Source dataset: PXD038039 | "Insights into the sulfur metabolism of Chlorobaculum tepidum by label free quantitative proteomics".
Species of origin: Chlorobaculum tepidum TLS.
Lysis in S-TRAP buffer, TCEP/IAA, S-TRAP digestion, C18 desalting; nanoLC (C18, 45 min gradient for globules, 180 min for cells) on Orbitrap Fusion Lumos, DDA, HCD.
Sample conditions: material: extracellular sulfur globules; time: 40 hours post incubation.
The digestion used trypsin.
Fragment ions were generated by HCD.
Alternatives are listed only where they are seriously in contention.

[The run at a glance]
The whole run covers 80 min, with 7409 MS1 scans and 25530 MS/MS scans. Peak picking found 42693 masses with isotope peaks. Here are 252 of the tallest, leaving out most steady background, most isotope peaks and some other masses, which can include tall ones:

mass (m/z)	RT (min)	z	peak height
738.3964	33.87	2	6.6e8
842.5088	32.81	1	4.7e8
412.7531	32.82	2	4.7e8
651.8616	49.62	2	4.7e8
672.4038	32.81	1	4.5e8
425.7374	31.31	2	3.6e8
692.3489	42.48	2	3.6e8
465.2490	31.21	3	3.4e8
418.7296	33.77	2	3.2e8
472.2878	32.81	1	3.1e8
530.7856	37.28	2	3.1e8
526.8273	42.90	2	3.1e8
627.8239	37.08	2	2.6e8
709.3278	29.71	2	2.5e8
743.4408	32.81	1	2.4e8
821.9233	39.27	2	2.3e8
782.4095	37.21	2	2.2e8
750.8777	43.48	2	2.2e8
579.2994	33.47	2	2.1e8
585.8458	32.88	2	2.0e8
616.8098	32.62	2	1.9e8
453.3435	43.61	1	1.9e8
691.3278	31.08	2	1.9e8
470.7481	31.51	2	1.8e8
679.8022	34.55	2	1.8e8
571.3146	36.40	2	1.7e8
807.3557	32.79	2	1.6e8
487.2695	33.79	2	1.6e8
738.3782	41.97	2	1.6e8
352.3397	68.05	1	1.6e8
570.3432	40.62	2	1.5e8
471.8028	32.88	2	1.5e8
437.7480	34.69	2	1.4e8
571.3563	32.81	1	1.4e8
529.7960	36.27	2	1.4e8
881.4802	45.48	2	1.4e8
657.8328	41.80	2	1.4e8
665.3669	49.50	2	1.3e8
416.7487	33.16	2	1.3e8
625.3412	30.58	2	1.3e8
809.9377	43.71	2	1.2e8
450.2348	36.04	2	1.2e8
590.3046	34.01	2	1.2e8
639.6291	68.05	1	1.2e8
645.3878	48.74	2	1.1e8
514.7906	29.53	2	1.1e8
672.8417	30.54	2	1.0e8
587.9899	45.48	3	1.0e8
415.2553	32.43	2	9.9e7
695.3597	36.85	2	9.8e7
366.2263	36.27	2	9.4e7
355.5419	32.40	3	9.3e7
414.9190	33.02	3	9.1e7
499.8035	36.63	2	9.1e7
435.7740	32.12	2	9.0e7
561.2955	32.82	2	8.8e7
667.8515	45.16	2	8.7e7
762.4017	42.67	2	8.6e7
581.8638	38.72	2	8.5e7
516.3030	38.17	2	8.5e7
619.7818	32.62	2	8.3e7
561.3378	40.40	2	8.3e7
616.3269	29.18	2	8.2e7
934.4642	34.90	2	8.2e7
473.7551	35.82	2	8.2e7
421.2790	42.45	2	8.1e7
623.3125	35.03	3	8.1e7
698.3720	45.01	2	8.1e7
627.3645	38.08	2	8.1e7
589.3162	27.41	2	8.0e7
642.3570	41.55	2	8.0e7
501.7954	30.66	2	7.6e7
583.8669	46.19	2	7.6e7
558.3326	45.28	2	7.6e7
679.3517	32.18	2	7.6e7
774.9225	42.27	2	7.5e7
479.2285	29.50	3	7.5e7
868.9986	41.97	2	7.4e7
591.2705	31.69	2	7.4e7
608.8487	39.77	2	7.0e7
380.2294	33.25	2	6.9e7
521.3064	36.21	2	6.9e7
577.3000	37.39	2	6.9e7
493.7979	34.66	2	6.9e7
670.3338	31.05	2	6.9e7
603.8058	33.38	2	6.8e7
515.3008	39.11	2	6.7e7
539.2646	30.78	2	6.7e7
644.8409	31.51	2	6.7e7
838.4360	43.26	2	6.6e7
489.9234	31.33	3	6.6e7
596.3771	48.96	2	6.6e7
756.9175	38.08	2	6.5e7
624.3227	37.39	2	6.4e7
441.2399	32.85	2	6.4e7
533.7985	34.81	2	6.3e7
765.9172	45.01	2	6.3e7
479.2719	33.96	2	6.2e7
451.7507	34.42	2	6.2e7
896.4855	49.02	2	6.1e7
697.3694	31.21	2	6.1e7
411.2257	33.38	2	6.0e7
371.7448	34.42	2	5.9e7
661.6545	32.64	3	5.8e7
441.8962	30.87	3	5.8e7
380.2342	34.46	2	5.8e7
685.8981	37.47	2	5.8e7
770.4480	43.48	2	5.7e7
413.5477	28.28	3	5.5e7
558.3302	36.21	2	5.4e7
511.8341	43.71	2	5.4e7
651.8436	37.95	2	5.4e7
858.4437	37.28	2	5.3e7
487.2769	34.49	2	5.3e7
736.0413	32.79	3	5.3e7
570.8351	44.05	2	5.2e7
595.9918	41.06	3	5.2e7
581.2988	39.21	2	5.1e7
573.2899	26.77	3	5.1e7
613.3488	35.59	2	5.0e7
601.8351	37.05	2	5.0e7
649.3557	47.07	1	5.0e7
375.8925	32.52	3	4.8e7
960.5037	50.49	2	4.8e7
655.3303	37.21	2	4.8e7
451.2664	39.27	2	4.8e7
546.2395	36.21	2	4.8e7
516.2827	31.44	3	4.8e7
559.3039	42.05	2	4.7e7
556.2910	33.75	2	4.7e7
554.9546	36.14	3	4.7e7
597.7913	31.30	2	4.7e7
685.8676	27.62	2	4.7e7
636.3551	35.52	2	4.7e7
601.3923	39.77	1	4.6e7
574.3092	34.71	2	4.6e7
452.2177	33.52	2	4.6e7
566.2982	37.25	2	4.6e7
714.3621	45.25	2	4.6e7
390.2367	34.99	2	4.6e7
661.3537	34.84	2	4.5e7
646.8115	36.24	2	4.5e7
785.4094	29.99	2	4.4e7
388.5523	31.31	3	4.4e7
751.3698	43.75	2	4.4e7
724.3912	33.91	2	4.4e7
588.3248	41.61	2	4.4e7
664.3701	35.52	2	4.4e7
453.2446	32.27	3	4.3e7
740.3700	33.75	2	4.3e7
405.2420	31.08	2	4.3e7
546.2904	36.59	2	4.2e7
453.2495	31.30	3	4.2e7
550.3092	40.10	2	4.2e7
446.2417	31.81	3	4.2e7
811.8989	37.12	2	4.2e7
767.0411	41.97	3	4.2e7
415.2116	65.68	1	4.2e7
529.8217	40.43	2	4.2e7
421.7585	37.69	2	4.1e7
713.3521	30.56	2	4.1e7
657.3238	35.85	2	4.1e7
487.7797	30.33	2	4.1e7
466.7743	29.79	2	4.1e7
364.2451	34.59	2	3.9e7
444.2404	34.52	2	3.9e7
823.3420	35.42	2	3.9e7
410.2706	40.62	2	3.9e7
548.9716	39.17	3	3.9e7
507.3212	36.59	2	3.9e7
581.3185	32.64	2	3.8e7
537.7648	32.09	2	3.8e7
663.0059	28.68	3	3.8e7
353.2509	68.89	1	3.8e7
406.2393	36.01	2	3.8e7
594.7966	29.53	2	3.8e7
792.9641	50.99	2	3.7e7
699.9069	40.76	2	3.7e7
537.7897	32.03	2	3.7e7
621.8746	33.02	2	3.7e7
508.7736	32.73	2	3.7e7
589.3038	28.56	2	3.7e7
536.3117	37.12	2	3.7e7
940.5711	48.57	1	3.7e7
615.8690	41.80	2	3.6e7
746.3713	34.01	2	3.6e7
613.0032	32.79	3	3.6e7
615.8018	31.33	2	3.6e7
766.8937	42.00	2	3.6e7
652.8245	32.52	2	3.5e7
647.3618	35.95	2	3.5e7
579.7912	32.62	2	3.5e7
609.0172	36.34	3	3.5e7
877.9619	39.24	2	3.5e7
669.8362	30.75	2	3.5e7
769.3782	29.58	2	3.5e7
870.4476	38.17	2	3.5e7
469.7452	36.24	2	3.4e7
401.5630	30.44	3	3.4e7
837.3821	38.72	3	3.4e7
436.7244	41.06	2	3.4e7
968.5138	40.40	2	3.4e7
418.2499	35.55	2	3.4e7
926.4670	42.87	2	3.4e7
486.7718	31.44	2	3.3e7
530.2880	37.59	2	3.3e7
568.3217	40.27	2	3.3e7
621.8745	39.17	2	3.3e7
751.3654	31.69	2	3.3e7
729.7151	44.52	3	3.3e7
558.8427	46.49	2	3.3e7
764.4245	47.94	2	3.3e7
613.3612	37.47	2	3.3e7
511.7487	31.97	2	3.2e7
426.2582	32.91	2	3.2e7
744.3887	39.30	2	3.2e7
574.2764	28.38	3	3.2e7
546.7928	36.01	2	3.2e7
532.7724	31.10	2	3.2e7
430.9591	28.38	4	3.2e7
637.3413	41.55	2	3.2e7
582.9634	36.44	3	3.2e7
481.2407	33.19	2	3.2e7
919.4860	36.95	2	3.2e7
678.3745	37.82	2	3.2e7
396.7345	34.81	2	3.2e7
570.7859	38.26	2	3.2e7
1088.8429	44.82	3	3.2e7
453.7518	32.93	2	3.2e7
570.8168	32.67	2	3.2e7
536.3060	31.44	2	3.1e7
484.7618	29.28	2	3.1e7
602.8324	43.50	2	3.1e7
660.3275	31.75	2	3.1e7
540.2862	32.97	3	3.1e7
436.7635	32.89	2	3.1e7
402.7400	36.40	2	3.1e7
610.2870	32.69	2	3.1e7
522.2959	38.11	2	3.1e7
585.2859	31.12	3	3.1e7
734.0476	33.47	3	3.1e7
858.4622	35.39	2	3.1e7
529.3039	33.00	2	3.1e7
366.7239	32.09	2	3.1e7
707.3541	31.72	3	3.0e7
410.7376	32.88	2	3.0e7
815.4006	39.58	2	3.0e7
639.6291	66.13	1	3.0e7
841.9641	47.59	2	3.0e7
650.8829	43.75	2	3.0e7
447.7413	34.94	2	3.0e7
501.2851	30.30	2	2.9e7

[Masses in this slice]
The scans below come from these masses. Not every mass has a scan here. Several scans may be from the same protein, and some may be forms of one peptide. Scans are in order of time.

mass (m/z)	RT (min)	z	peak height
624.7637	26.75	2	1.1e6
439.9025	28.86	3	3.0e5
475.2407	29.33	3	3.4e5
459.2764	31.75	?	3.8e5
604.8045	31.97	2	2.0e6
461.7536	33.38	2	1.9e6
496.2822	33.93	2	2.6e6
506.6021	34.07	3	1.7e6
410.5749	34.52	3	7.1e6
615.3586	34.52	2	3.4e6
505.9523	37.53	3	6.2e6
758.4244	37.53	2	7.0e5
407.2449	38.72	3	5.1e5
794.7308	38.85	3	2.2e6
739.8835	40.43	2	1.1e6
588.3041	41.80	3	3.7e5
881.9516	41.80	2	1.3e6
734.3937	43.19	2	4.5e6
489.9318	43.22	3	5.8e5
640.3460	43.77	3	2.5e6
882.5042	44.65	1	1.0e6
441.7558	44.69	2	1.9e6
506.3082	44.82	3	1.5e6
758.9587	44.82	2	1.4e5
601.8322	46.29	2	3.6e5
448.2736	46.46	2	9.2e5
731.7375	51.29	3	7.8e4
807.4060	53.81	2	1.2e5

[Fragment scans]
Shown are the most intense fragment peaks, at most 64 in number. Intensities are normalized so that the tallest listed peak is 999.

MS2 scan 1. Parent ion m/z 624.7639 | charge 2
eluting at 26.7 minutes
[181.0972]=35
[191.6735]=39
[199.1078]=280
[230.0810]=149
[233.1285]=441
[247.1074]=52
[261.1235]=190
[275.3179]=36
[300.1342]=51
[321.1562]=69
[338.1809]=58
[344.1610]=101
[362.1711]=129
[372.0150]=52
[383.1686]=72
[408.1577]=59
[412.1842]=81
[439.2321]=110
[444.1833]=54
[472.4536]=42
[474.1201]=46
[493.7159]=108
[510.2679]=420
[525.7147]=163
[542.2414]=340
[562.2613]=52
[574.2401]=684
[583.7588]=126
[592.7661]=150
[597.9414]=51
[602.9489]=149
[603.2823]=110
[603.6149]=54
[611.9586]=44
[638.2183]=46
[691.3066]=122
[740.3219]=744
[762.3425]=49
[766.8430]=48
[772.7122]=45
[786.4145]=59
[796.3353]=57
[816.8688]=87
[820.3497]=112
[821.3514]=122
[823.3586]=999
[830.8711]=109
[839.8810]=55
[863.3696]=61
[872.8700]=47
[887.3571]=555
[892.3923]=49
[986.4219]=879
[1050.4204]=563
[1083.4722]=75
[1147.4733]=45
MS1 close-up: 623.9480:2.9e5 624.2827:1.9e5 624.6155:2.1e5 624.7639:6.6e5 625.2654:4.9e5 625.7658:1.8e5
Peak assignments: 338.18 (y2 +YR) | 439.23 (y3 +T) | 510.27 (y4 +A) | 740.32 (y6 +DD) | 887.36 (y7 +M[Oxidation]) | 444.18 (y7++) | 1050.42 (y8 +Y) | 525.71 (y8++) | 1147.47 (y9 +P) | 574.24 (y9++) | 199.11 (b2 +TP) | 362.17 (b3 +Y) | 321.16 (y2-NH3) | 823.36 (y7-CH4SO) | 412.18 (y7-CH4SO++) | 986.42 (y8-CH4SO) | 493.72 (y8-CH4SO++) | 1083.47 (y9-CH4SO) | 542.24 (y9-CH4SO++) | 181.10 (b2-H2O) | 344.16 (b3-H2O) | 592.77 (prec-CH4SO++) | 233.13 (internal-PY-CO) | 261.12 (internal-PY) | 408.16 (internal-PYM[Oxidation])
Assignment: TPYM[Oxidation]DDATYR [99%]
Source protein: Outer membrane lipoprotein Blc (CT1096, Q8KDF4)

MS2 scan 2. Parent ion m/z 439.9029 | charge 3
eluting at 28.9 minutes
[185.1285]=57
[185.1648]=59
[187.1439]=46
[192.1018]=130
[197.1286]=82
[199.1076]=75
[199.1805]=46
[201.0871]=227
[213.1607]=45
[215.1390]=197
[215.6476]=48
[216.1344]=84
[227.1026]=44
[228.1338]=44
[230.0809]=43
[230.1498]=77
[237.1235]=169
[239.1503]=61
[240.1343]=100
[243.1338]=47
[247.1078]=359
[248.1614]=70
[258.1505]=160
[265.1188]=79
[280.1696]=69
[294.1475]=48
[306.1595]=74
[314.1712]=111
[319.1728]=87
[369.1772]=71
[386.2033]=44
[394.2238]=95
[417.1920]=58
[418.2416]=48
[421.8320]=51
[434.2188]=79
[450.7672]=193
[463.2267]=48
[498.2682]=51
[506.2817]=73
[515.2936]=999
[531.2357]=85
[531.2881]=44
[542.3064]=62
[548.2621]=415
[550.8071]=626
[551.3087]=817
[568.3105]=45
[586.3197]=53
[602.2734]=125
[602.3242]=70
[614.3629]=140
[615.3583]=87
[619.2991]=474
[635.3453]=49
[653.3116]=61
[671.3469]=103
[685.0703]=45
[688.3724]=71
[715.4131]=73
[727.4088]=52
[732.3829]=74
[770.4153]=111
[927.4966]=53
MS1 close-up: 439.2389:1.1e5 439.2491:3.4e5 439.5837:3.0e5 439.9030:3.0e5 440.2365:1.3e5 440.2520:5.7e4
Peak assignments: 306.16 (y2 +MR) | 434.22 (y3 +Q) | 548.26 (y4 +N) | 619.30 (y5 +A) | 732.38 (y6 +L) | 386.20 (b3 +QKE) | 586.32 (b5 +VT) | 417.19 (y3-NH3) | 531.24 (y4-NH3) | 602.27 (y5-NH3) | 239.15 (b2-H2O) | 240.13 (b2-NH3) | 369.18 (b3-NH3) | 568.31 (b5-H2O)
Assignment: QKEVTLANQMR [99%]
Source protein: Ribonuclease Y (rny, Q8KEF5)
Probable second peptide in the scan: YTVPVSGR/2 at m/z 439.74, with 265.12 (b2) | 319.17 (y3) | 418.24 (y4) | 515.29 (y5) | 614.36 (y6) | 715.41 (y7)

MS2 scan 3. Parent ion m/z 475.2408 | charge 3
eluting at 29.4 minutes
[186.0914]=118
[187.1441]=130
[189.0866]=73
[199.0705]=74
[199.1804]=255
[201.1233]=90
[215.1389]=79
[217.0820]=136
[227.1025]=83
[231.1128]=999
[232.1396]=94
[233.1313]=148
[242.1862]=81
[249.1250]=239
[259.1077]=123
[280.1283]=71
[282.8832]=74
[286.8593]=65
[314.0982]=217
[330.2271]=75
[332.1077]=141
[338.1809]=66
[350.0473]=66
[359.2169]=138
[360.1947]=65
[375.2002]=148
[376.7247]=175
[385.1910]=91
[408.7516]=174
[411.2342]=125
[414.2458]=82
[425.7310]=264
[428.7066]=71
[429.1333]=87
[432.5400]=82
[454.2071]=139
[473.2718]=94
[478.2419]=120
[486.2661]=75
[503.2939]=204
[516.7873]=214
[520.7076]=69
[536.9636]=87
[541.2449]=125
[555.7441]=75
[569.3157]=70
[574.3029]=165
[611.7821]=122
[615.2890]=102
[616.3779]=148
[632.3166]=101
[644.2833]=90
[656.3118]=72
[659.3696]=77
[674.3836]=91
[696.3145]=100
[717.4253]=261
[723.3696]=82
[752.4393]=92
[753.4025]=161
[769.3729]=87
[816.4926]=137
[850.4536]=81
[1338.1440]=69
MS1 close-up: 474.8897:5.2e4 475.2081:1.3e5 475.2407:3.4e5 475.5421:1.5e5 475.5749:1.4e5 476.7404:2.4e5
Peak assignments: 375.20 (y3 +NNK) | 503.29 (y4 +K) | 616.38 (y5 +I) | 717.43 (y6 +T) | 359.22 (y6++) | 816.49 (y7 +V) | 408.75 (y7++) | 473.27 (y8++ +E) | 516.79 (y9++ +S) | 574.30 (y10++ +D) | 486.27 (y4-NH3) | 259.11 (b2-H2O) | 249.13 (a2) | 314.10 (internal-DSE-H2O) | 332.11 (internal-DSE)
Assignment: EFDSEVTIKNNK [99%]
Source protein: Ribonuclease Y (rny, Q8KEF5)

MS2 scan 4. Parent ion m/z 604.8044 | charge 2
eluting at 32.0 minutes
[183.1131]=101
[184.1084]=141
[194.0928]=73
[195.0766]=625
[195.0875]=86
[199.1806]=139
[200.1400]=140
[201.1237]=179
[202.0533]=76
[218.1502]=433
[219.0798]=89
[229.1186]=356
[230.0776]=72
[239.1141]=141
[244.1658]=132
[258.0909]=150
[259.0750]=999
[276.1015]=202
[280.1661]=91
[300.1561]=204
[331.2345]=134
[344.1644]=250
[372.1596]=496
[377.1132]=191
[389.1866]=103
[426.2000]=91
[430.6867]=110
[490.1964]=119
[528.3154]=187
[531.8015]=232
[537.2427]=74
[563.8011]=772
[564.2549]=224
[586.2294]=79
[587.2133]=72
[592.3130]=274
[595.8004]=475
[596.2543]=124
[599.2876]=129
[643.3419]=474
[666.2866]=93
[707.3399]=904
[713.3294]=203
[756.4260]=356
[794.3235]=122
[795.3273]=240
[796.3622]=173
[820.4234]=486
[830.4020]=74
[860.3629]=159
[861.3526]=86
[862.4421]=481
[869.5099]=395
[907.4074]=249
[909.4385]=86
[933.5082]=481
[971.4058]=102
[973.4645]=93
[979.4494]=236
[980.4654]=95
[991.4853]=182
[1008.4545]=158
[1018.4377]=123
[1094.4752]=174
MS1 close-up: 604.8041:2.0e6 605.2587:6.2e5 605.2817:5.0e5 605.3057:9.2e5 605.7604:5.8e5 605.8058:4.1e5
Peak assignments: 218.15 (y2 +AK) | 331.23 (y3 +I) | 592.31 (y5 +NM[Oxidation]) | 707.34 (y6 +D) | 820.42 (y7 +I) | 933.51 (y8 +L) | 276.10 (b2 +QM[Oxidation]) | 389.19 (b3 +L) | 200.14 (y2-H2O) | 201.12 (y2-NH3) | 528.32 (y5-CH4SO) | 643.34 (y6-CH4SO) | 756.43 (y7-CH4SO) | 869.51 (y8-CH4SO) | 258.09 (b2-H2O) | 259.08 (b2-NH3) | 372.16 (b3-NH3) | 599.29 (b5-H2O) | 713.33 (b6-H2O) | 860.36 (b7-H2O) | 861.35 (b7-NH3) | 595.80 (prec-H2O++) | 229.12 (internal-ID) | 230.08 (internal-DN) | 377.11 (internal-DNM[Oxidation]) | 490.20 (internal-IDNM[Oxidation])
Assignment: QM[Oxidation]LIDNM[Oxidation]IAK [99%]
Source protein: Ribonuclease Y (rny, Q8KEF5)

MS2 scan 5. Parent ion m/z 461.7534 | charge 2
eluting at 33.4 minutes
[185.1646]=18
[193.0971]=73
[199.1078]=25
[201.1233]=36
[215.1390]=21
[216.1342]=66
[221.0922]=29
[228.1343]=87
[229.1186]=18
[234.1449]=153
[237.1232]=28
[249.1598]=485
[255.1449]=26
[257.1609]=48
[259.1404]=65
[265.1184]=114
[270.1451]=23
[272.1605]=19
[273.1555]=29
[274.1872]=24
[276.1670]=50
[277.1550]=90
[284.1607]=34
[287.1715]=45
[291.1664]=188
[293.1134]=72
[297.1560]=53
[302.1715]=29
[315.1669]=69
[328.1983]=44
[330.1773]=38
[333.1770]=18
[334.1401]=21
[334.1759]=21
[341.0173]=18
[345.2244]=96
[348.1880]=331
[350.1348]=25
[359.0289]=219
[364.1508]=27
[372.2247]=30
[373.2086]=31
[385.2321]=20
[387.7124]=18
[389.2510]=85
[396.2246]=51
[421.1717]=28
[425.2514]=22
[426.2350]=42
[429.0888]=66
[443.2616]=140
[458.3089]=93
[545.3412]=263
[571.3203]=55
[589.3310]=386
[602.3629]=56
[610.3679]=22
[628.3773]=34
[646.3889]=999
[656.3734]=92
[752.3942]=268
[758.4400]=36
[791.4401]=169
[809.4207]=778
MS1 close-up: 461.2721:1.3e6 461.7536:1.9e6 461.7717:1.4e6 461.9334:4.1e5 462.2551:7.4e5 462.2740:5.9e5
Peak assignments: 276.17 (y2 +TR) | 389.25 (y3 +L) | 589.33 (y5 +EA) | 752.39 (y6 +Y) | 809.42 (y7 +G) | 334.18 (b3 +LGY) | 259.14 (y2-NH3) | 372.22 (y3-NH3) | 443.26 (y4-NH3) | 571.32 (y5-H2O) | 350.13 (internal-GYE) | 364.15 (internal-YEA) | 421.17 (internal-GYEA)
Assignment: LGYEALTR [99%]
Source protein: ABC-type export system, membrane protein (CT0551, Q8KEY1)
Probable second peptide in the scan: IYTSIAVR/2 at m/z 461.77, with 274.19 (y2) | 277.16 (b2) | 345.22 (y3) | 458.31 (y4) | 545.34 (y5) | 646.39 (y6)

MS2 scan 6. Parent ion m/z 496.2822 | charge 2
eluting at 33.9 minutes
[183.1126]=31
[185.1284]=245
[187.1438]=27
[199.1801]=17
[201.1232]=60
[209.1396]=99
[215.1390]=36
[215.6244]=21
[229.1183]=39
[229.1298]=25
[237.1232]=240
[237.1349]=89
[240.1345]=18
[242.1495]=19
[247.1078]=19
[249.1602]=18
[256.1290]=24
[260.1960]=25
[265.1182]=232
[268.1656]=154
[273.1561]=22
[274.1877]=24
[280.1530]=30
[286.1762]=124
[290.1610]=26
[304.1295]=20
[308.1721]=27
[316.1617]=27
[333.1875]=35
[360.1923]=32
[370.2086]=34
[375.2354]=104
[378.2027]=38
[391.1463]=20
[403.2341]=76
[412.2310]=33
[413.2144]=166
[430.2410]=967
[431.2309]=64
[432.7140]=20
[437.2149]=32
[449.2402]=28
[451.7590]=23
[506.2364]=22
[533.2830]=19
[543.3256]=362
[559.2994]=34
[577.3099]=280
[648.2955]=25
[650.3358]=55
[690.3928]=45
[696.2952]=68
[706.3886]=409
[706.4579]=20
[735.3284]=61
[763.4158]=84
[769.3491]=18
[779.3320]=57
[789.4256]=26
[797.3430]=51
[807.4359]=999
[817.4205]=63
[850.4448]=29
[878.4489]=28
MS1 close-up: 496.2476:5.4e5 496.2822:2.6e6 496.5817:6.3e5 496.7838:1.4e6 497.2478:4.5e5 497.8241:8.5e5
Peak assignments: 333.19 (y3 +SAR) | 430.24 (y4 +P) | 215.62 (y4++) | 543.33 (y5 +I) | 706.39 (y6 +Y) | 807.44 (y7 +T) | 185.13 (b2 +AI) | 286.18 (b3 +T) | 449.24 (b4 +Y) | 229.13 (y2-NH3) | 316.16 (y3-NH3) | 412.23 (y4-H2O) | 413.21 (y4-NH3) | 789.43 (y7-H2O) | 451.76 (y8-H2O++) | 268.17 (b3-H2O) | 431.23 (b4-H2O) | 187.14 (internal-IT-CO) | 215.14 (internal-IT) | 237.12 (internal-TY-CO) | 247.11 (internal-TY-H2O) | 256.13 (internal-PSA) | 265.12 (internal-TY) | 360.19 (internal-ITY-H2O) | 378.20 (internal-ITY)
Assignment: AITYIPSAR [99%]
Source protein: ABC-type export system, membrane protein (CT0551, Q8KEY1)

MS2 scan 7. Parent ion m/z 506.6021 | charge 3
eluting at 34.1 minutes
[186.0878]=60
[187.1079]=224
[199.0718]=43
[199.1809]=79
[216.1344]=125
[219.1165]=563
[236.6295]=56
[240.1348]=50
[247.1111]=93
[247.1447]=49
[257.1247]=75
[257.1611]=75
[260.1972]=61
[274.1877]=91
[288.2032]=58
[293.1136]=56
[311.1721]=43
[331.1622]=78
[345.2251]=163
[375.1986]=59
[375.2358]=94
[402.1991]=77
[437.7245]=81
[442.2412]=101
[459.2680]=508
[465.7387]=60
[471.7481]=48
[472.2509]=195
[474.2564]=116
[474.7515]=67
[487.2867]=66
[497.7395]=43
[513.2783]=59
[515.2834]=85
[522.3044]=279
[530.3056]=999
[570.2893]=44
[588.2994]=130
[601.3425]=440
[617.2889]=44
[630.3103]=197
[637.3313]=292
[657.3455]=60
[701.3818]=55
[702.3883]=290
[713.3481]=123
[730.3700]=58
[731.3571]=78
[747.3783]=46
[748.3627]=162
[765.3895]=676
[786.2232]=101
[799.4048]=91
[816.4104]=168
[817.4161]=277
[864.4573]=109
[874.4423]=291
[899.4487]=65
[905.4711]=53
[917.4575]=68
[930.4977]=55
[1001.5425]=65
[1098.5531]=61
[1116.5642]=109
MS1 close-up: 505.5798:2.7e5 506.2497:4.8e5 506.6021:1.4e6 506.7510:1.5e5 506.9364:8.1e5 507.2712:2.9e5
Peak assignments: 274.19 (y2 +VR) | 345.23 (y3 +A) | 459.27 (y4 +N) | 530.31 (y5 +A) | 601.34 (y6 +A) | 702.39 (y7 +T) | 817.42 (y8 +D) | 930.50 (y9 +L) | 1001.54 (y10 +A) | 1116.56 (y11 +D) | 187.11 (b2 +SV) | 588.30 (b6) | 701.38 (b7 +L) | 816.41 (b8 +D) | 917.46 (b9 +T) | 257.16 (y2-NH3) | 442.24 (y4-NH3) | 513.28 (y5-NH3) | 799.40 (y8-H2O) | 1098.55 (y11-H2O) | 657.35 (y13-H2O++) | 570.29 (b6-H2O) | 899.45 (b9-H2O) | 186.09 (internal-AN) | 216.13 (internal-SK) | 257.12 (internal-AAN) | 331.16 (internal-SKD) | 402.20 (internal-SKDA)
Assignment: SVSKDALDTAANAVR [99%]
Source protein: ABC-type export system, membrane fusion protein (CT0553, Q8KEX9)
Probable second peptide in the scan: M[Oxidation]VQDFSLR/2 at m/z 506.25, with 247.11 (b2) | 288.20 (y2) | 375.24 (y3) | 522.30 (y4) | 637.33 (y5) | 765.39 (y6) | 864.46 (y7)

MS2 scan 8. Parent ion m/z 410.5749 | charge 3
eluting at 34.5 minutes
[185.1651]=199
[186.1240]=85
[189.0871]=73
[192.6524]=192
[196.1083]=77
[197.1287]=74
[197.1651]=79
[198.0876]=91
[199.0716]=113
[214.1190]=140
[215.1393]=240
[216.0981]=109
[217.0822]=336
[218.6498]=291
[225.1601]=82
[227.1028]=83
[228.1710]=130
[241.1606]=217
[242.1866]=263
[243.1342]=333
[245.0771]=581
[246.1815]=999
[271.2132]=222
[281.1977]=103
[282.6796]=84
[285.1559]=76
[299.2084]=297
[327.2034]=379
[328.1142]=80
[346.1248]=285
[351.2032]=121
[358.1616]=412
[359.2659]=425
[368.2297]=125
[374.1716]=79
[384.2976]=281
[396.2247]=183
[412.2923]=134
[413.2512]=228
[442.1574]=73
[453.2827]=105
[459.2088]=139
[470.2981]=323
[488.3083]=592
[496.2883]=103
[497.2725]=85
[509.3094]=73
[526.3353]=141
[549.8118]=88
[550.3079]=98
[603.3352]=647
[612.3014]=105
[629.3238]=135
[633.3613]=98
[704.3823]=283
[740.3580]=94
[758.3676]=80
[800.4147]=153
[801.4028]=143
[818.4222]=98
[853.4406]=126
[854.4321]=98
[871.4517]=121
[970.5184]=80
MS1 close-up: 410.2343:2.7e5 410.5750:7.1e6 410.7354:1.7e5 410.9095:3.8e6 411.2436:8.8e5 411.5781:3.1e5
Peak assignments: 246.18 (y2 +VK) | 359.27 (y3 +L) | 488.31 (y4 +E) | 603.34 (y5 +D) | 704.38 (y6 +T) | 818.42 (y7 +N) | 242.19 (b2 +LK) | 299.21 (b3 +G) | 412.29 (b4 +I) | 526.34 (b5 +N) | 871.45 (b8 +TDE) | 228.17 (y2-H2O) | 470.30 (y4-H2O) | 800.41 (y7-H2O) | 801.40 (y7-NH3) | 970.52 (y9-H2O) | 549.81 (y10-H2O++) | 550.31 (y10-NH3++) | 225.16 (b2-NH3) | 281.20 (b3-H2O) | 509.31 (b5-NH3) | 853.44 (b8-H2O) | 854.43 (b8-NH3) | 271.21 (a3) | 384.30 (a4) | 186.12 (internal-KG) | 189.09 (internal-TD-CO) | 198.09 (internal-NT-H2O) | 199.07 (internal-TD-H2O) | 215.14 (internal-EL-CO) | 216.10 (internal-NT) | 217.08 (internal-TD) | 243.13 (internal-EL) | 245.08 (internal-DE) | 285.16 (internal-GIN) | 328.11 (internal-TDE-H2O) | 346.12 (internal-TDE) | 358.16 (internal-DEL) | 413.25 (internal-KGIN) | 459.21 (internal-TDEL)
Assignment: LKGINTDELVK [99%]
Source protein: Outer membrane lipoprotein Blc (CT1096, Q8KDF4)

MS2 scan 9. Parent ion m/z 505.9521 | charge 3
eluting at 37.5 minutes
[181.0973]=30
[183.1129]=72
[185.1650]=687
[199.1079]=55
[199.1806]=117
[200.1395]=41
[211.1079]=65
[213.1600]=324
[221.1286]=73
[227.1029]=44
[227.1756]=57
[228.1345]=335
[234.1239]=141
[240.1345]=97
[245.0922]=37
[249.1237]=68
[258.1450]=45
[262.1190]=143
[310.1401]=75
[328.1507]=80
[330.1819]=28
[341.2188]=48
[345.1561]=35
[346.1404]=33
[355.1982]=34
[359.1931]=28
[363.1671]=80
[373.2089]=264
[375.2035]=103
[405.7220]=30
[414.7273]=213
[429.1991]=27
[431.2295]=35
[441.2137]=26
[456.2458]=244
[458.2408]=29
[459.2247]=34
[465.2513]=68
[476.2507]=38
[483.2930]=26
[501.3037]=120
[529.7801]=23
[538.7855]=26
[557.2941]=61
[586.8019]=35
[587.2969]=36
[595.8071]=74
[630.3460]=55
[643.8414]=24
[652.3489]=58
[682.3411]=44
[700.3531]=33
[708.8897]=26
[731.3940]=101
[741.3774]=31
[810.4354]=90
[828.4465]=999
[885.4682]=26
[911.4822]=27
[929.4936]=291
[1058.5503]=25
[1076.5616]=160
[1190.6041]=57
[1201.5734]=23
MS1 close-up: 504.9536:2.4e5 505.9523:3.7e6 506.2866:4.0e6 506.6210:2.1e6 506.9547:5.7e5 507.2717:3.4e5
Peak assignments: 373.21 (y3 +PEK) | 501.30 (y4 +K) | 630.35 (y5 +E) | 731.39 (y6 +T) | 828.45 (y7 +P) | 414.73 (y7++) | 929.49 (y8 +T) | 465.25 (y8++) | 1076.56 (y9 +F) | 538.79 (y9++) | 1190.60 (y10 +N) | 595.81 (y10++) | 652.35 (y11++ +L) | 708.89 (y12++ +L) | 213.16 (b2 +VL) | 258.15 (y2-H2O) | 355.20 (y3-H2O) | 483.29 (y4-H2O) | 810.44 (y7-H2O) | 405.72 (y7-H2O++) | 911.48 (y8-H2O) | 456.25 (y8-H2O++) | 1058.55 (y9-H2O) | 529.78 (y9-H2O++) | 586.80 (y10-H2O++) | 587.30 (y10-NH3++) | 643.84 (y11-NH3++) | 185.17 (a2) | 181.10 (internal-TP-H2O) | 199.11 (internal-TP) | 199.18 (internal-LL-CO) | 200.14 (internal-LN-CO) | 221.13 (internal-FT-CO) | 227.10 (internal-PE) | 227.18 (internal-LL) | 228.13 (internal-LN) | 234.12 (internal-NF-CO) | 249.12 (internal-FT) | 262.12 (internal-NF) | 310.14 (internal-PTE-H2O) | 328.15 (internal-PTE) | 341.22 (internal-LLN) | 345.16 (internal-NFT-H2O) | 359.19 (internal-TEK) | 363.17 (internal-NFT) | 375.20 (internal-LNF) | 429.20 (internal-TPTE) | 476.25 (internal-LNFT) | 682.34 (internal-PTEKPE)
Assignment: VLLNFTPTEKPEK [99%]
Source protein: Uncharacterized protein (CT1900, Q8KB89)

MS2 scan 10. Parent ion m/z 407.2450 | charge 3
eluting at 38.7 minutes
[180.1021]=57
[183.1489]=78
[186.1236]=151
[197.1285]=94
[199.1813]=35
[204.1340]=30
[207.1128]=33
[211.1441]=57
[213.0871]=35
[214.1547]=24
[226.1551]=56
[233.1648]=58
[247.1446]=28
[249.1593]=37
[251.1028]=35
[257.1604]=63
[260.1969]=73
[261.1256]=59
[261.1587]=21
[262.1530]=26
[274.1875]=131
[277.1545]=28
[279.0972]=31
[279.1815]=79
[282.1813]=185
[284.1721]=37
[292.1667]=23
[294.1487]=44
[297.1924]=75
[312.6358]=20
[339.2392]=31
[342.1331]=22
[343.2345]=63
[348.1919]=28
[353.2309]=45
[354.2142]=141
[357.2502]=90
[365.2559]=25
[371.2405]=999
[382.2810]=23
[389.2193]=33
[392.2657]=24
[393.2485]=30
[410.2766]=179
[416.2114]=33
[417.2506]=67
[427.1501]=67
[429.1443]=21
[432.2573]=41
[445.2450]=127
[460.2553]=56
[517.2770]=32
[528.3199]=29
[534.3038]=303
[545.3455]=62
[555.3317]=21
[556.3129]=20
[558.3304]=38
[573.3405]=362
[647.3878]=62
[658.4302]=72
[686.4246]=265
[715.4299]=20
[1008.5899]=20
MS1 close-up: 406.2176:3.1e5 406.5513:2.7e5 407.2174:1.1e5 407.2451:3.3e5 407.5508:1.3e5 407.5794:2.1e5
Peak assignments: 274.19 (y2 +VR) | 371.24 (y3 +P) | 186.12 (y3++) | 534.30 (y4 +Y) | 647.39 (y5 +L) | 226.16 (b2 +KP) | 297.19 (b3 +A) | 410.28 (b4 +L) | 573.34 (b5 +Y) | 686.42 (b6 +L) | 257.16 (y2-NH3) | 353.23 (y3-H2O) | 354.21 (y3-NH3) | 517.28 (y4-NH3) | 279.18 (b3-H2O) | 392.27 (b4-H2O) | 393.25 (b4-NH3) | 197.13 (b4-NH3++) | 555.33 (b5-H2O) | 556.31 (b5-NH3) | 382.28 (a4) | 545.35 (a5) | 658.43 (a6) | 249.16 (internal-LY-CO) | 261.13 (internal-YP) | 277.15 (internal-LY) | 282.18 (internal-PAL) | 348.19 (internal-ALY) | 445.25 (internal-PALY) | 558.33 (internal-PALYL)
Assignment: KPALYLYPVR [99%]
Source protein: Uncharacterized protein (CT1900, Q8KB89)

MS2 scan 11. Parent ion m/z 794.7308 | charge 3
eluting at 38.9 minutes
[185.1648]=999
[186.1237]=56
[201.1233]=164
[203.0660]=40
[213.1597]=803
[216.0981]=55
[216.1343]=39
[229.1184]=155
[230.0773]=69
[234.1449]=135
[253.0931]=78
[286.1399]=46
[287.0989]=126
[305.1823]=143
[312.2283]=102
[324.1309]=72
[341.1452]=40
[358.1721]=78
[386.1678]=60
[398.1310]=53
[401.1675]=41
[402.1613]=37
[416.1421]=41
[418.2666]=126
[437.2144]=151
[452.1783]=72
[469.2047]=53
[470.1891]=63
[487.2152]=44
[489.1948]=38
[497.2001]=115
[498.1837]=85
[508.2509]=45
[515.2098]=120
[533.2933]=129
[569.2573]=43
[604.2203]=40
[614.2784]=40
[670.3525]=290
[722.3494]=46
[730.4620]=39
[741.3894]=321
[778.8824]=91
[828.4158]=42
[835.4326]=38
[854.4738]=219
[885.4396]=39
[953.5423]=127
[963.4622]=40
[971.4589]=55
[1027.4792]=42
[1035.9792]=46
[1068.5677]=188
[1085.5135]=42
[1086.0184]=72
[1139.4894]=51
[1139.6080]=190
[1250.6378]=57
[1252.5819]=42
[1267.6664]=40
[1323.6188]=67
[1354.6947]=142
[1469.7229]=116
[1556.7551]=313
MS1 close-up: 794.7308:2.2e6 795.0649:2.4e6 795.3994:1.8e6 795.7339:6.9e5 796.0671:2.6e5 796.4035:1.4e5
Peak assignments: 234.14 (y2 +SK) | 305.18 (y3 +A) | 418.27 (y4 +I) | 533.29 (y5 +D) | 670.35 (y6 +H) | 741.39 (y7 +A) | 854.47 (y8 +L) | 953.54 (y9 +V) | 1068.57 (y10 +D) | 1139.61 (y11 +A) | 1267.67 (y12 +Q) | 1354.69 (y13 +S) | 1469.72 (y14 +D) | 1556.76 (y15 +S) | 778.88 (y15++) | 828.42 (y16++ +V) | 885.44 (y17++ +N) | 971.46 (y19++ +GD) | 1035.98 (y20++ +E) | 1085.51 (y21++ +V) | 213.16 (b2 +VI) | 312.23 (b3 +V) | 216.13 (y2-H2O) | 201.12 (y4-NH3++) | 1250.64 (y12-NH3) | 1027.48 (y20-NH3++) | 185.16 (a2) | 203.07 (internal-SD) | 216.10 (internal-SQ) | 229.12 (internal-VE) | 230.08 (internal-DN) | 253.09 (internal-HD) | 286.14 (internal-VEG) | 287.10 (internal-GDN) | 324.13 (internal-AHD) | 386.17 (internal-GDNV) | 401.17 (internal-VEGD) | 402.16 (internal-DSQA) | 416.14 (internal-EGDN) | 437.21 (internal-LAHD) | 1086.02 (y21++ isotope)
Assignment: VIVEGDNVSDSQADVLAHDIASK [99%]
Source protein: Ribonuclease Y (rny, Q8KEF5)

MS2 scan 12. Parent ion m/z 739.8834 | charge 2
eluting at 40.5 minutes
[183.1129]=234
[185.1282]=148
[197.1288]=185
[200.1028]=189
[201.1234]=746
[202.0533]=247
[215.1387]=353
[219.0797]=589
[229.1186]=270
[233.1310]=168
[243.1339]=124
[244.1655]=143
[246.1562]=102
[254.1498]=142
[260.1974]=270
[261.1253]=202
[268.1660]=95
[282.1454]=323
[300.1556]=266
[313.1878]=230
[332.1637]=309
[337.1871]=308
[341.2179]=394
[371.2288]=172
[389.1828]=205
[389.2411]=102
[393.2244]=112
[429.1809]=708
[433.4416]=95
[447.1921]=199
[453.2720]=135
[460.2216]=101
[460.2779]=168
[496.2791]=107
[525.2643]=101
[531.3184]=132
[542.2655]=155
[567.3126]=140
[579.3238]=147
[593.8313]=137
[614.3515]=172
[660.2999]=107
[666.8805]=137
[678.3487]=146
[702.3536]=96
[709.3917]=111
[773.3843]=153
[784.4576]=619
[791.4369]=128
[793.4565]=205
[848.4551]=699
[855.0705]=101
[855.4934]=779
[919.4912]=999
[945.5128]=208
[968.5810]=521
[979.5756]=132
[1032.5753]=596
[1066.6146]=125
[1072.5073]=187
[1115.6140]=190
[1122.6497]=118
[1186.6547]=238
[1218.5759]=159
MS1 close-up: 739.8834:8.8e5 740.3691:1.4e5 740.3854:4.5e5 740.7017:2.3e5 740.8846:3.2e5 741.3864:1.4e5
Peak assignments: 260.20 (y2 +LK) | 389.24 (y3 +E) | 460.28 (y4 +A) | 531.32 (y5 +A) | 678.35 (y6 +M[Oxidation]) | 791.44 (y7 +L) | 848.46 (y8 +G) | 919.49 (y9 +A) | 1032.58 (y10 +L) | 229.12 (b2 +EV) | 300.16 (b3 +A) | 447.19 (b4 +M[Oxidation]) | 371.23 (y3-H2O) | 614.35 (y6-CH4SO) | 784.46 (y8-CH4SO) | 855.49 (y9-CH4SO) | 968.58 (y10-CH4SO) | 1115.61 (y11-CH4SO) | 1186.65 (y12-CH4SO) | 282.15 (b3-H2O) | 429.18 (b4-H2O) | 496.28 (b5-CH4SO) | 542.27 (b5-H2O) | 567.31 (b6-CH4SO) | 1072.51 (b11-H2O) | 201.12 (a2) | 332.16 (internal-AM[Oxidation]L) | 389.18 (internal-M[Oxidation]LAG)
Assignment: EVAM[Oxidation]LAGLM[Oxidation]AAELK [99%]
Source protein: Ribonuclease Y (rny, Q8KEF5)

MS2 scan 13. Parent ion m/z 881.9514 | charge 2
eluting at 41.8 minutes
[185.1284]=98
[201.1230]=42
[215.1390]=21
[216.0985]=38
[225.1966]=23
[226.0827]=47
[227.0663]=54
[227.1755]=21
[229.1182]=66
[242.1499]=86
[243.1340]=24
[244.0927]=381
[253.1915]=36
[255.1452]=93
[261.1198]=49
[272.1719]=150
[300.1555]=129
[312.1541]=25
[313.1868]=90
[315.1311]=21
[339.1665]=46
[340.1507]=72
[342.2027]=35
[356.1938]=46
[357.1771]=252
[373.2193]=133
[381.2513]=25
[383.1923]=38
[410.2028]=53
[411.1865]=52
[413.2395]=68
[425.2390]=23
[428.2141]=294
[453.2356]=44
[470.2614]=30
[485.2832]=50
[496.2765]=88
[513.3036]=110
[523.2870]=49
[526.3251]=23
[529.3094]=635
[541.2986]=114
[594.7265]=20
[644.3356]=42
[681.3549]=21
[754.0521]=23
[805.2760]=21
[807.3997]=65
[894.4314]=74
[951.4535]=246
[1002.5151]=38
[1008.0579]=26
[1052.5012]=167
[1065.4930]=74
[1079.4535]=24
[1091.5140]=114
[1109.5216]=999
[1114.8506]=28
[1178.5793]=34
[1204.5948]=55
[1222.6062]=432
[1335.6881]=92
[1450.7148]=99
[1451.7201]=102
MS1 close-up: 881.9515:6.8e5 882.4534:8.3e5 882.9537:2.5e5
Peak assignments: 272.17 (y2 +PR) | 373.22 (y3 +T) | 529.31 (y5 +GV) | 644.34 (y6 +D) | 807.40 (y7 +Y) | 894.43 (y8 +S) | 951.45 (y9 +G) | 1052.50 (y10 +T) | 1109.52 (y11 +G) | 1222.61 (y12 +I) | 1335.69 (y13 +L) | 1450.71 (y14 +D) | 185.13 (b2 +AL) | 313.19 (b3 +Q) | 428.21 (b4 +D) | 541.30 (b5 +L) | 255.15 (y2-NH3) | 356.19 (y3-NH3) | 1091.51 (y11-H2O) | 1204.59 (y12-H2O) | 410.20 (b4-H2O) | 411.19 (b4-NH3) | 523.29 (b5-H2O) | 513.30 (a5) | 201.12 (internal-VT) | 216.10 (internal-GTG) | 227.18 (internal-LI) | 229.12 (internal-DL) | 242.15 (internal-LQ) | 244.09 (internal-QD) | 342.20 (internal-DLI) | 357.18 (internal-LQD) | 470.26 (internal-LQDL) | 1451.72 (y14 isotope)
Assignment: ALQDLIGTGSYDGVTPR [99%]
Source protein: FAD-binding PCMH-type domain-containing protein (CT0170, Q8KG00)

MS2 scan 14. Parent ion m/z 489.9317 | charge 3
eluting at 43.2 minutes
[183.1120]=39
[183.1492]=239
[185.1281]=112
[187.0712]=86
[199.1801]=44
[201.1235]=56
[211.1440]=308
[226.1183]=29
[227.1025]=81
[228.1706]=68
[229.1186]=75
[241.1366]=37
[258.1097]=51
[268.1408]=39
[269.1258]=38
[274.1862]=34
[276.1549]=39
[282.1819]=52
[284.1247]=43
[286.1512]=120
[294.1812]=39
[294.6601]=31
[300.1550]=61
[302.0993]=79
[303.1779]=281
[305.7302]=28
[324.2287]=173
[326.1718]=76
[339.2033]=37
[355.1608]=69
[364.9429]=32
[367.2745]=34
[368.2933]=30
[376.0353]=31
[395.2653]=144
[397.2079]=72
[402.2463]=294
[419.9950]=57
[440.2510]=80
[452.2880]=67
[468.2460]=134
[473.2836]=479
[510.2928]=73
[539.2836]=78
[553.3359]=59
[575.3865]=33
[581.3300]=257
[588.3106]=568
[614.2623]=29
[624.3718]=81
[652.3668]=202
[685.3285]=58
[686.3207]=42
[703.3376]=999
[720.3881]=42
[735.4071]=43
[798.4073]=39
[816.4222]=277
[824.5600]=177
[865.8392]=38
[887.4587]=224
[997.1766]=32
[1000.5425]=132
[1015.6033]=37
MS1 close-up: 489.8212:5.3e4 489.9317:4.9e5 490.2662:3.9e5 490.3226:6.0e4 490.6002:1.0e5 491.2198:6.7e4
Peak assignments: 303.18 (y2 +QR) | 402.25 (y3 +V) | 473.28 (y4 +A) | 588.31 (y5 +D) | 294.66 (y5++) | 703.34 (y6 +D) | 816.42 (y7 +L) | 887.46 (y8 +A) | 1000.54 (y9 +L) | 258.11 (b3 +AGE) | 355.16 (b4 +P) | 468.25 (b5 +L) | 581.33 (b6 +L) | 652.37 (b7 +A) | 286.15 (y2-NH3) | 685.33 (y6-H2O) | 798.41 (y7-H2O) | 440.25 (a5) | 553.34 (a6) | 624.37 (a7) | 183.15 (internal-PL-CO) | 185.13 (internal-LA) | 187.07 (internal-GE) | 201.12 (internal-LD-CO) | 211.14 (internal-PL) | 227.10 (internal-EP) | 229.12 (internal-LD) | 284.12 (internal-GEP) | 300.16 (internal-ALD) | 302.10 (internal-DDA) | 324.23 (internal-PLL) | 395.27 (internal-PLLA) | 397.21 (internal-GEPL)
Assignment: AGEPLLALDDAVQR [99%]
Source protein: ABC-type export system, membrane fusion protein (CT0553, Q8KEX9)

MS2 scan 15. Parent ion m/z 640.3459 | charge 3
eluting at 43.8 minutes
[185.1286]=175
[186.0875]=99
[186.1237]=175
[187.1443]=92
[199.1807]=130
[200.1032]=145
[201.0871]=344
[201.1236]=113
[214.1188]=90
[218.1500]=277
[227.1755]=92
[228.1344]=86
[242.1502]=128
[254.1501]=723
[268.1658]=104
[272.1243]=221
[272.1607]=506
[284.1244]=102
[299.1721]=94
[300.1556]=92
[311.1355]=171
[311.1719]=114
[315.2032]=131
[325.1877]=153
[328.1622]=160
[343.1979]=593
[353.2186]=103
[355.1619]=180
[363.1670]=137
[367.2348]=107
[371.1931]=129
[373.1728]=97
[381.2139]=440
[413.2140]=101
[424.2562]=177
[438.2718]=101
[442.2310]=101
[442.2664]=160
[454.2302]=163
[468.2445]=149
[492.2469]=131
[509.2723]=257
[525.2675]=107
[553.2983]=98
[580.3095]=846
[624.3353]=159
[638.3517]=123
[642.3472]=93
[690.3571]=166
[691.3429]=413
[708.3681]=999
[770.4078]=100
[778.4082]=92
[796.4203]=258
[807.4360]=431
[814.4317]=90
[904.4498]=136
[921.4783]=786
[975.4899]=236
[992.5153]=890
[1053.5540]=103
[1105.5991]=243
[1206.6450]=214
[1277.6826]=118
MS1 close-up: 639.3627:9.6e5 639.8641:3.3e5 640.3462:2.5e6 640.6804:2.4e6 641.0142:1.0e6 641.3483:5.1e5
Peak assignments: 218.15 (y2 +AK) | 381.21 (y3 +Y) | 509.27 (y4 +Q) | 580.31 (y5 +A) | 708.37 (y6 +Q) | 807.44 (y7 +V) | 921.48 (y8 +N) | 992.52 (y9 +A) | 1105.60 (y10 +L) | 553.30 (y10++) | 1206.65 (y11 +T) | 1277.68 (y12 +A) | 272.16 (b3 +ASI) | 343.20 (b4 +A) | 442.27 (b5 +V) | 642.35 (b7 +AE) | 814.43 (b9 +AT) | 201.12 (y2-NH3) | 492.25 (y4-NH3) | 691.34 (y6-NH3) | 904.45 (y8-NH3) | 975.49 (y9-NH3) | 254.15 (b3-H2O) | 325.19 (b4-H2O) | 424.26 (b5-H2O) | 624.34 (b7-H2O) | 796.42 (b9-H2O) | 315.20 (a4) | 185.13 (internal-IA) | 186.09 (internal-AN) | 186.12 (internal-NV-CO) | 200.10 (internal-QA) | 201.09 (internal-AE) | 214.12 (internal-NV) | 228.13 (internal-VQ) | 242.15 (internal-AVA) | 272.12 (internal-AEA) | 299.17 (internal-LAN) | 300.16 (internal-VAE) | 328.16 (internal-QAQ) | 363.17 (internal-AQY) | 371.19 (internal-AVAE) | 373.17 (internal-AEAT) | 413.21 (internal-ANVQ)
Assignment: ASIAVAEATLANVQAQYAK [99%]
Source protein: ABC-type export system, membrane fusion protein (CT0553, Q8KEX9)

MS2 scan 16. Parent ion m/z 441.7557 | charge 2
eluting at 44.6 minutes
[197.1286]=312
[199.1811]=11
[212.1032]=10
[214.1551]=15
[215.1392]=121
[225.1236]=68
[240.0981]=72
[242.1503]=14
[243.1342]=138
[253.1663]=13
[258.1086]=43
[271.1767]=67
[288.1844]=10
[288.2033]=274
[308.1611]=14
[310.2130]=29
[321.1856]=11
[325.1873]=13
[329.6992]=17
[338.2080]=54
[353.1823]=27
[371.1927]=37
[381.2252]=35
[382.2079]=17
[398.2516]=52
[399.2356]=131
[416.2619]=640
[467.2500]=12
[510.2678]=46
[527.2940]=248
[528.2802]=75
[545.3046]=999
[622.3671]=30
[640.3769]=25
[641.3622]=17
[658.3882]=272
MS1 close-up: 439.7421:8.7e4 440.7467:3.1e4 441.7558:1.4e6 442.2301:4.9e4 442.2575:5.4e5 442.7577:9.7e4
Peak assignments: 288.20 (y2 +LR) | 416.26 (y3 +Q) | 545.30 (y4 +E) | 658.39 (y5 +L) | 329.70 (y5++) | 225.12 (b2 +[Gln->pyro-Glu]-QL) | 338.21 (b3 +L) | 467.25 (b4 +E) | 271.18 (y2-NH3) | 398.25 (y3-H2O) | 399.24 (y3-NH3) | 527.29 (y4-H2O) | 528.28 (y4-NH3) | 640.38 (y5-H2O) | 641.36 (y5-NH3) | 197.13 (a2) | 310.21 (a3) | 214.16 (internal-QL-CO) | 215.14 (internal-LE-CO) | 240.10 (internal-EQ-H2O) | 242.15 (internal-QL) | 243.13 (internal-LE) | 258.11 (internal-EQ) | 353.18 (internal-LEQ-H2O) | 371.19 (internal-LEQ)
Assignment: [Gln->pyro-Glu]-QLLEQLR [99%]
Source protein: Outer membrane lipoprotein Blc (CT1096, Q8KDF4)

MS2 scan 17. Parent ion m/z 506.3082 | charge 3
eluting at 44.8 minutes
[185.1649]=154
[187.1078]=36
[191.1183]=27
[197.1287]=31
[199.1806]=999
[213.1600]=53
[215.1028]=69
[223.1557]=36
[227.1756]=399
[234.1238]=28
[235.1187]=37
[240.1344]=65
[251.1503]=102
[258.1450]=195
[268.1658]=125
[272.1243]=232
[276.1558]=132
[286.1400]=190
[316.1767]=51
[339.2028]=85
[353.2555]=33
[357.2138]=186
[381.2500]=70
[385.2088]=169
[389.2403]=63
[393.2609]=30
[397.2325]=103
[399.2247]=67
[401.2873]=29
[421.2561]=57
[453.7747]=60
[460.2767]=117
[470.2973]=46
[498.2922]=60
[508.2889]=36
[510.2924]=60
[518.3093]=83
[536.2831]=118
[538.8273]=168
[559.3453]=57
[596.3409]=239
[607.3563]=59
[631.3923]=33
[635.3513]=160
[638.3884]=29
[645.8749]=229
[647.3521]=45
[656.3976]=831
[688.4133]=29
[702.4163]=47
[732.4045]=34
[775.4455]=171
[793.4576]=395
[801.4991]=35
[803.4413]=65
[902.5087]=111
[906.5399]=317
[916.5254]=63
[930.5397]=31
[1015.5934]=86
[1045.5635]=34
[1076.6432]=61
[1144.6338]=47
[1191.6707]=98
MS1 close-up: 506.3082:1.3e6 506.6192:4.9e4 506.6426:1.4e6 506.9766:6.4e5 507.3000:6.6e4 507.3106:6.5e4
Peak assignments: 276.16 (y2 +EK) | 389.24 (y3 +I) | 460.28 (y4 +A) | 559.35 (y5 +V) | 656.40 (y6 +P) | 793.46 (y7 +H) | 397.23 (y7++) | 906.54 (y8 +I) | 453.77 (y8++) | 1076.64 (y10 +GI) | 538.83 (y10++) | 1191.67 (y11 +D) | 596.34 (y11++) | 645.87 (y12++ +V) | 702.42 (y13++ +L) | 227.18 (b2 +LL) | 498.29 (b5 +VDG) | 258.15 (y2-H2O) | 638.39 (y6-H2O) | 775.45 (y7-H2O) | 199.18 (a2) | 470.30 (a5) | 185.16 (internal-LV-CO) | 187.11 (internal-VD-CO) | 197.13 (internal-PV) | 213.16 (internal-LV) | 215.10 (internal-VD) | 223.16 (internal-IH-CO) | 235.12 (internal-HP) | 251.15 (internal-IH) | 268.17 (internal-PVA) | 272.12 (internal-VDG) | 286.14 (internal-DGI) | 381.25 (internal-PVAI) | 385.21 (internal-LVDG) | 399.22 (internal-DGII) | 421.26 (internal-GIIH) | 510.29 (internal-PVAIE)
Assignment: LLVDGIIHPVAIEK [99%]
Source protein: Ribonuclease Y (rny, Q8KEF5)

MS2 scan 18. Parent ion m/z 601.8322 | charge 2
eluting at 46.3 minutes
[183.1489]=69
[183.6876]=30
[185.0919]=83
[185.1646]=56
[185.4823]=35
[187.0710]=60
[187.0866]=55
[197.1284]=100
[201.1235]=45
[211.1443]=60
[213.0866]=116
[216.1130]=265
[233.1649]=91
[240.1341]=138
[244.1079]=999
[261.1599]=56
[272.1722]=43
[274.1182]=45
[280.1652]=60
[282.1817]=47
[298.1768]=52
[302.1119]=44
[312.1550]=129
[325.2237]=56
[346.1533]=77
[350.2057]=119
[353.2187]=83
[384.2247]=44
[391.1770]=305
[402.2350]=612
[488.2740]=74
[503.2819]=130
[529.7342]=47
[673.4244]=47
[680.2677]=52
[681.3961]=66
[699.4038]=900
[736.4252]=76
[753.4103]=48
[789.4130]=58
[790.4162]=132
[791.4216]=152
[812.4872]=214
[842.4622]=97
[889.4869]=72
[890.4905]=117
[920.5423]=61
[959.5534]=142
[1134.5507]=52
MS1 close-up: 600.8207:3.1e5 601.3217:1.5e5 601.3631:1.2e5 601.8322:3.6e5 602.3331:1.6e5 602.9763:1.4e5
Peak assignments: 402.24 (y4) | 503.28 (y5 +T) | 699.40 (y7 +PV) | 350.21 (y7++) | 812.49 (y8 +L) | 959.55 (y9 +F) | 244.11 (b2 +GW) | 391.18 (b3 +F) | 384.22 (y4-H2O) | 681.40 (y7-H2O) | 216.11 (a2) | 183.15 (internal-LP-CO) | 197.13 (internal-PV) | 201.12 (internal-VT) | 211.14 (internal-LP) | 233.16 (internal-FL-CO) | 261.16 (internal-FL) | 280.17 (internal-PVT-H2O) | 298.18 (internal-PVT)
Assignment: GWFLPVTPGTK [99%]
Source protein: FAD-binding PCMH-type domain-containing protein (CT0170, Q8KG00)

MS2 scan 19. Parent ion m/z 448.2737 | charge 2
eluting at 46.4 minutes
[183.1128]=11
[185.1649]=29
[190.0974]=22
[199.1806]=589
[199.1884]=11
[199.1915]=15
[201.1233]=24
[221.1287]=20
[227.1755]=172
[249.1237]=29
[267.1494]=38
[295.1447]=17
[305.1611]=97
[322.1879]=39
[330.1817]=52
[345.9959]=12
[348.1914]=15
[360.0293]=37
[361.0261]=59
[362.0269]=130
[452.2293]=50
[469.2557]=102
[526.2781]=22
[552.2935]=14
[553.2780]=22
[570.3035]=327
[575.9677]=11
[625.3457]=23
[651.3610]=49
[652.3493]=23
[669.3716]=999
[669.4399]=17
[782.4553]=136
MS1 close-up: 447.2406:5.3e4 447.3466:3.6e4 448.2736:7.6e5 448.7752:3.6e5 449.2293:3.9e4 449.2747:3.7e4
Peak assignments: 322.19 (y2 +FR) | 469.26 (y3 +F) | 570.30 (y4 +T) | 669.37 (y5 +V) | 782.46 (y6 +I) | 227.18 (b2 +LI) | 305.16 (y2-NH3) | 452.23 (y3-NH3) | 552.29 (y4-H2O) | 553.28 (y4-NH3) | 651.36 (y5-H2O) | 652.35 (y5-NH3) | 199.18 (a2) | 183.11 (internal-VT-H2O) | 201.12 (internal-VT) | 221.13 (internal-TF-CO) | 249.12 (internal-TF) | 267.15 (internal-FF-CO) | 295.14 (internal-FF) | 330.18 (internal-VTF-H2O) | 348.19 (internal-VTF)
Assignment: LIVTFFR [99%]
Source protein: Outer membrane lipoprotein Blc (CT1096, Q8KDF4)

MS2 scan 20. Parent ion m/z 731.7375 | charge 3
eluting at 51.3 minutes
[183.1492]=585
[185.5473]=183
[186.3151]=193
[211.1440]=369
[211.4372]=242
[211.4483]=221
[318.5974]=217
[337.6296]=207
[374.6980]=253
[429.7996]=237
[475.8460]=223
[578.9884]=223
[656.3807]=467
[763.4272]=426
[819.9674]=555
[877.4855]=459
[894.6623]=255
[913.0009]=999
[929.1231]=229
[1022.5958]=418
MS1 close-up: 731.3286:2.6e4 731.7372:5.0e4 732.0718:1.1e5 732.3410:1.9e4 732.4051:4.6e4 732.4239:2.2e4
Peak assignments: 656.38 (y13++) | 763.43 (y15++ +VD) | 819.97 (y16++ +L) | 877.49 (y17++ +D) | 913.00 (y18++ +A) | 183.15 (internal-PI-CO) | 211.14 (internal-PI)
Assignment: ASPIADLVDAANIVSLSRPGAR [60%]
Source protein: Ribonuclease Y (rny, Q8KEF5), if the peptide is right

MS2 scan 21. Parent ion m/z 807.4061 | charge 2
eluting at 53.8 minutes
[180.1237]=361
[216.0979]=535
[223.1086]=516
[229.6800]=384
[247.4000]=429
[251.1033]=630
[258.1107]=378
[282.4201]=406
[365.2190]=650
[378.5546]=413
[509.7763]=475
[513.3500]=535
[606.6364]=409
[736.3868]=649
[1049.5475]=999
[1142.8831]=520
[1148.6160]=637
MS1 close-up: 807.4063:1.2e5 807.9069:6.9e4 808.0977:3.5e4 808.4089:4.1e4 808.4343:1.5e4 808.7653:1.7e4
Peak assignments: 365.22 (y3 +FAK) | 736.39 (y6 +IEE) | 1049.55 (y9 +EAL) | 1148.62 (y10 +V) | 251.10 (b2 +YS) | 223.11 (a2) | 216.10 (internal-SGA)
Assignment: YSSGAVEALIEEFAK [90%]
Source protein: Recombination protein RecR (recR, Q8KE84)

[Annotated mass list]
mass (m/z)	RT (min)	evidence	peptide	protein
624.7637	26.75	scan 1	TPYM[Oxidation]DDATYR	Outer membrane lipoprotein Blc (Q8KDF4)
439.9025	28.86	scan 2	QKEVTLANQMR	rny
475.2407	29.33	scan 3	EFDSEVTIKNNK	rny
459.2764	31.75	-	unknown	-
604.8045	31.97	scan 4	QM[Oxidation]LIDNM[Oxidation]IAK	rny
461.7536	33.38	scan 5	LGYEALTR	ABC-type export system, membrane protein (Q8KEY1)
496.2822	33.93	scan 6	AITYIPSAR	ABC-type export system, membrane protein (Q8KEY1)
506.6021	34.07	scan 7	SVSKDALDTAANAVR	ABC-type export system, membrane fusion protein (Q8KEX9)
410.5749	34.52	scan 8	LKGINTDELVK	Outer membrane lipoprotein Blc (Q8KDF4)
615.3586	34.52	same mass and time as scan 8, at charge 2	LKGINTDELVK	Outer membrane lipoprotein Blc (Q8KDF4)
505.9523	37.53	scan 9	VLLNFTPTEKPEK	Uncharacterized protein (Q8KB89)
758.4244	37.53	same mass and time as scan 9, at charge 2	VLLNFTPTEKPEK	Uncharacterized protein (Q8KB89)
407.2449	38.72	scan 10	KPALYLYPVR	Uncharacterized protein (Q8KB89)
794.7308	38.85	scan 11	VIVEGDNVSDSQADVLAHDIASK	rny
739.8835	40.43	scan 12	EVAM[Oxidation]LAGLM[Oxidation]AAELK	rny
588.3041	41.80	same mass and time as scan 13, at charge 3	ALQDLIGTGSYDGVTPR	FAD-binding PCMH-type domain-containing protein (Q8KG00)
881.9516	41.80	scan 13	ALQDLIGTGSYDGVTPR	FAD-binding PCMH-type domain-containing protein (Q8KG00)
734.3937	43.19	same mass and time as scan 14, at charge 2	AGEPLLALDDAVQR	ABC-type export system, membrane fusion protein (Q8KEX9)
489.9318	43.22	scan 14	AGEPLLALDDAVQR	ABC-type export system, membrane fusion protein (Q8KEX9)
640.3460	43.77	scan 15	ASIAVAEATLANVQAQYAK	ABC-type export system, membrane fusion protein (Q8KEX9)
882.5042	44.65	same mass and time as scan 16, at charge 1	[Gln->pyro-Glu]-QLLEQLR	Outer membrane lipoprotein Blc (Q8KDF4)
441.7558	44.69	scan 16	[Gln->pyro-Glu]-QLLEQLR	Outer membrane lipoprotein Blc (Q8KDF4)
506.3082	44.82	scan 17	LLVDGIIHPVAIEK	rny
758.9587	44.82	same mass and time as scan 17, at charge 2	LLVDGIIHPVAIEK	rny
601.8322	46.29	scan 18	GWFLPVTPGTK	FAD-binding PCMH-type domain-containing protein (Q8KG00)
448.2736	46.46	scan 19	LIVTFFR	Outer membrane lipoprotein Blc (Q8KDF4)
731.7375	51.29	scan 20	ASPIADLVDAANIVSLSRPGAR (uncertain)	rny, if the peptide is right
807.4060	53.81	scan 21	YSSGAVEALIEEFAK	recR

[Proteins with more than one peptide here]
- Scans 1, 8, 16 and 19: 4 peptides of Outer membrane lipoprotein Blc (CT1096, Q8KDF4). These scans cover residues 90-96 and 130-157 of its 161 residues.
- Scans 2, 3, 4, 11, 12 and 17: 6 peptides of Ribonuclease Y (rny, Q8KEF5). These scans cover residues 76-87, 97-107, 161-170, 277-290, 346-359 and 476-498 of its 524 residues. Scan 20 may belong here too.
- Scans 5 and 6: 2 peptides of ABC-type export system, membrane protein (CT0551, Q8KEY1). These scans cover residues 200-208 and 234-241 of its 384 residues.
- Scans 7, 14 and 15: 3 peptides of ABC-type export system, membrane fusion protein (CT0553, Q8KEX9). These scans cover residues 85-98, 106-124 and 135-149 of its 314 residues.
- Scans 9 and 10: 2 peptides of Uncharacterized protein (CT1900, Q8KB89). These scans cover residues 198-207 and 336-348 of its 381 residues.
- Scans 13 and 18: 2 peptides of FAD-binding PCMH-type domain-containing protein (CT0170, Q8KG00). These scans cover residues 24-40 and 93-103 of its 435 residues.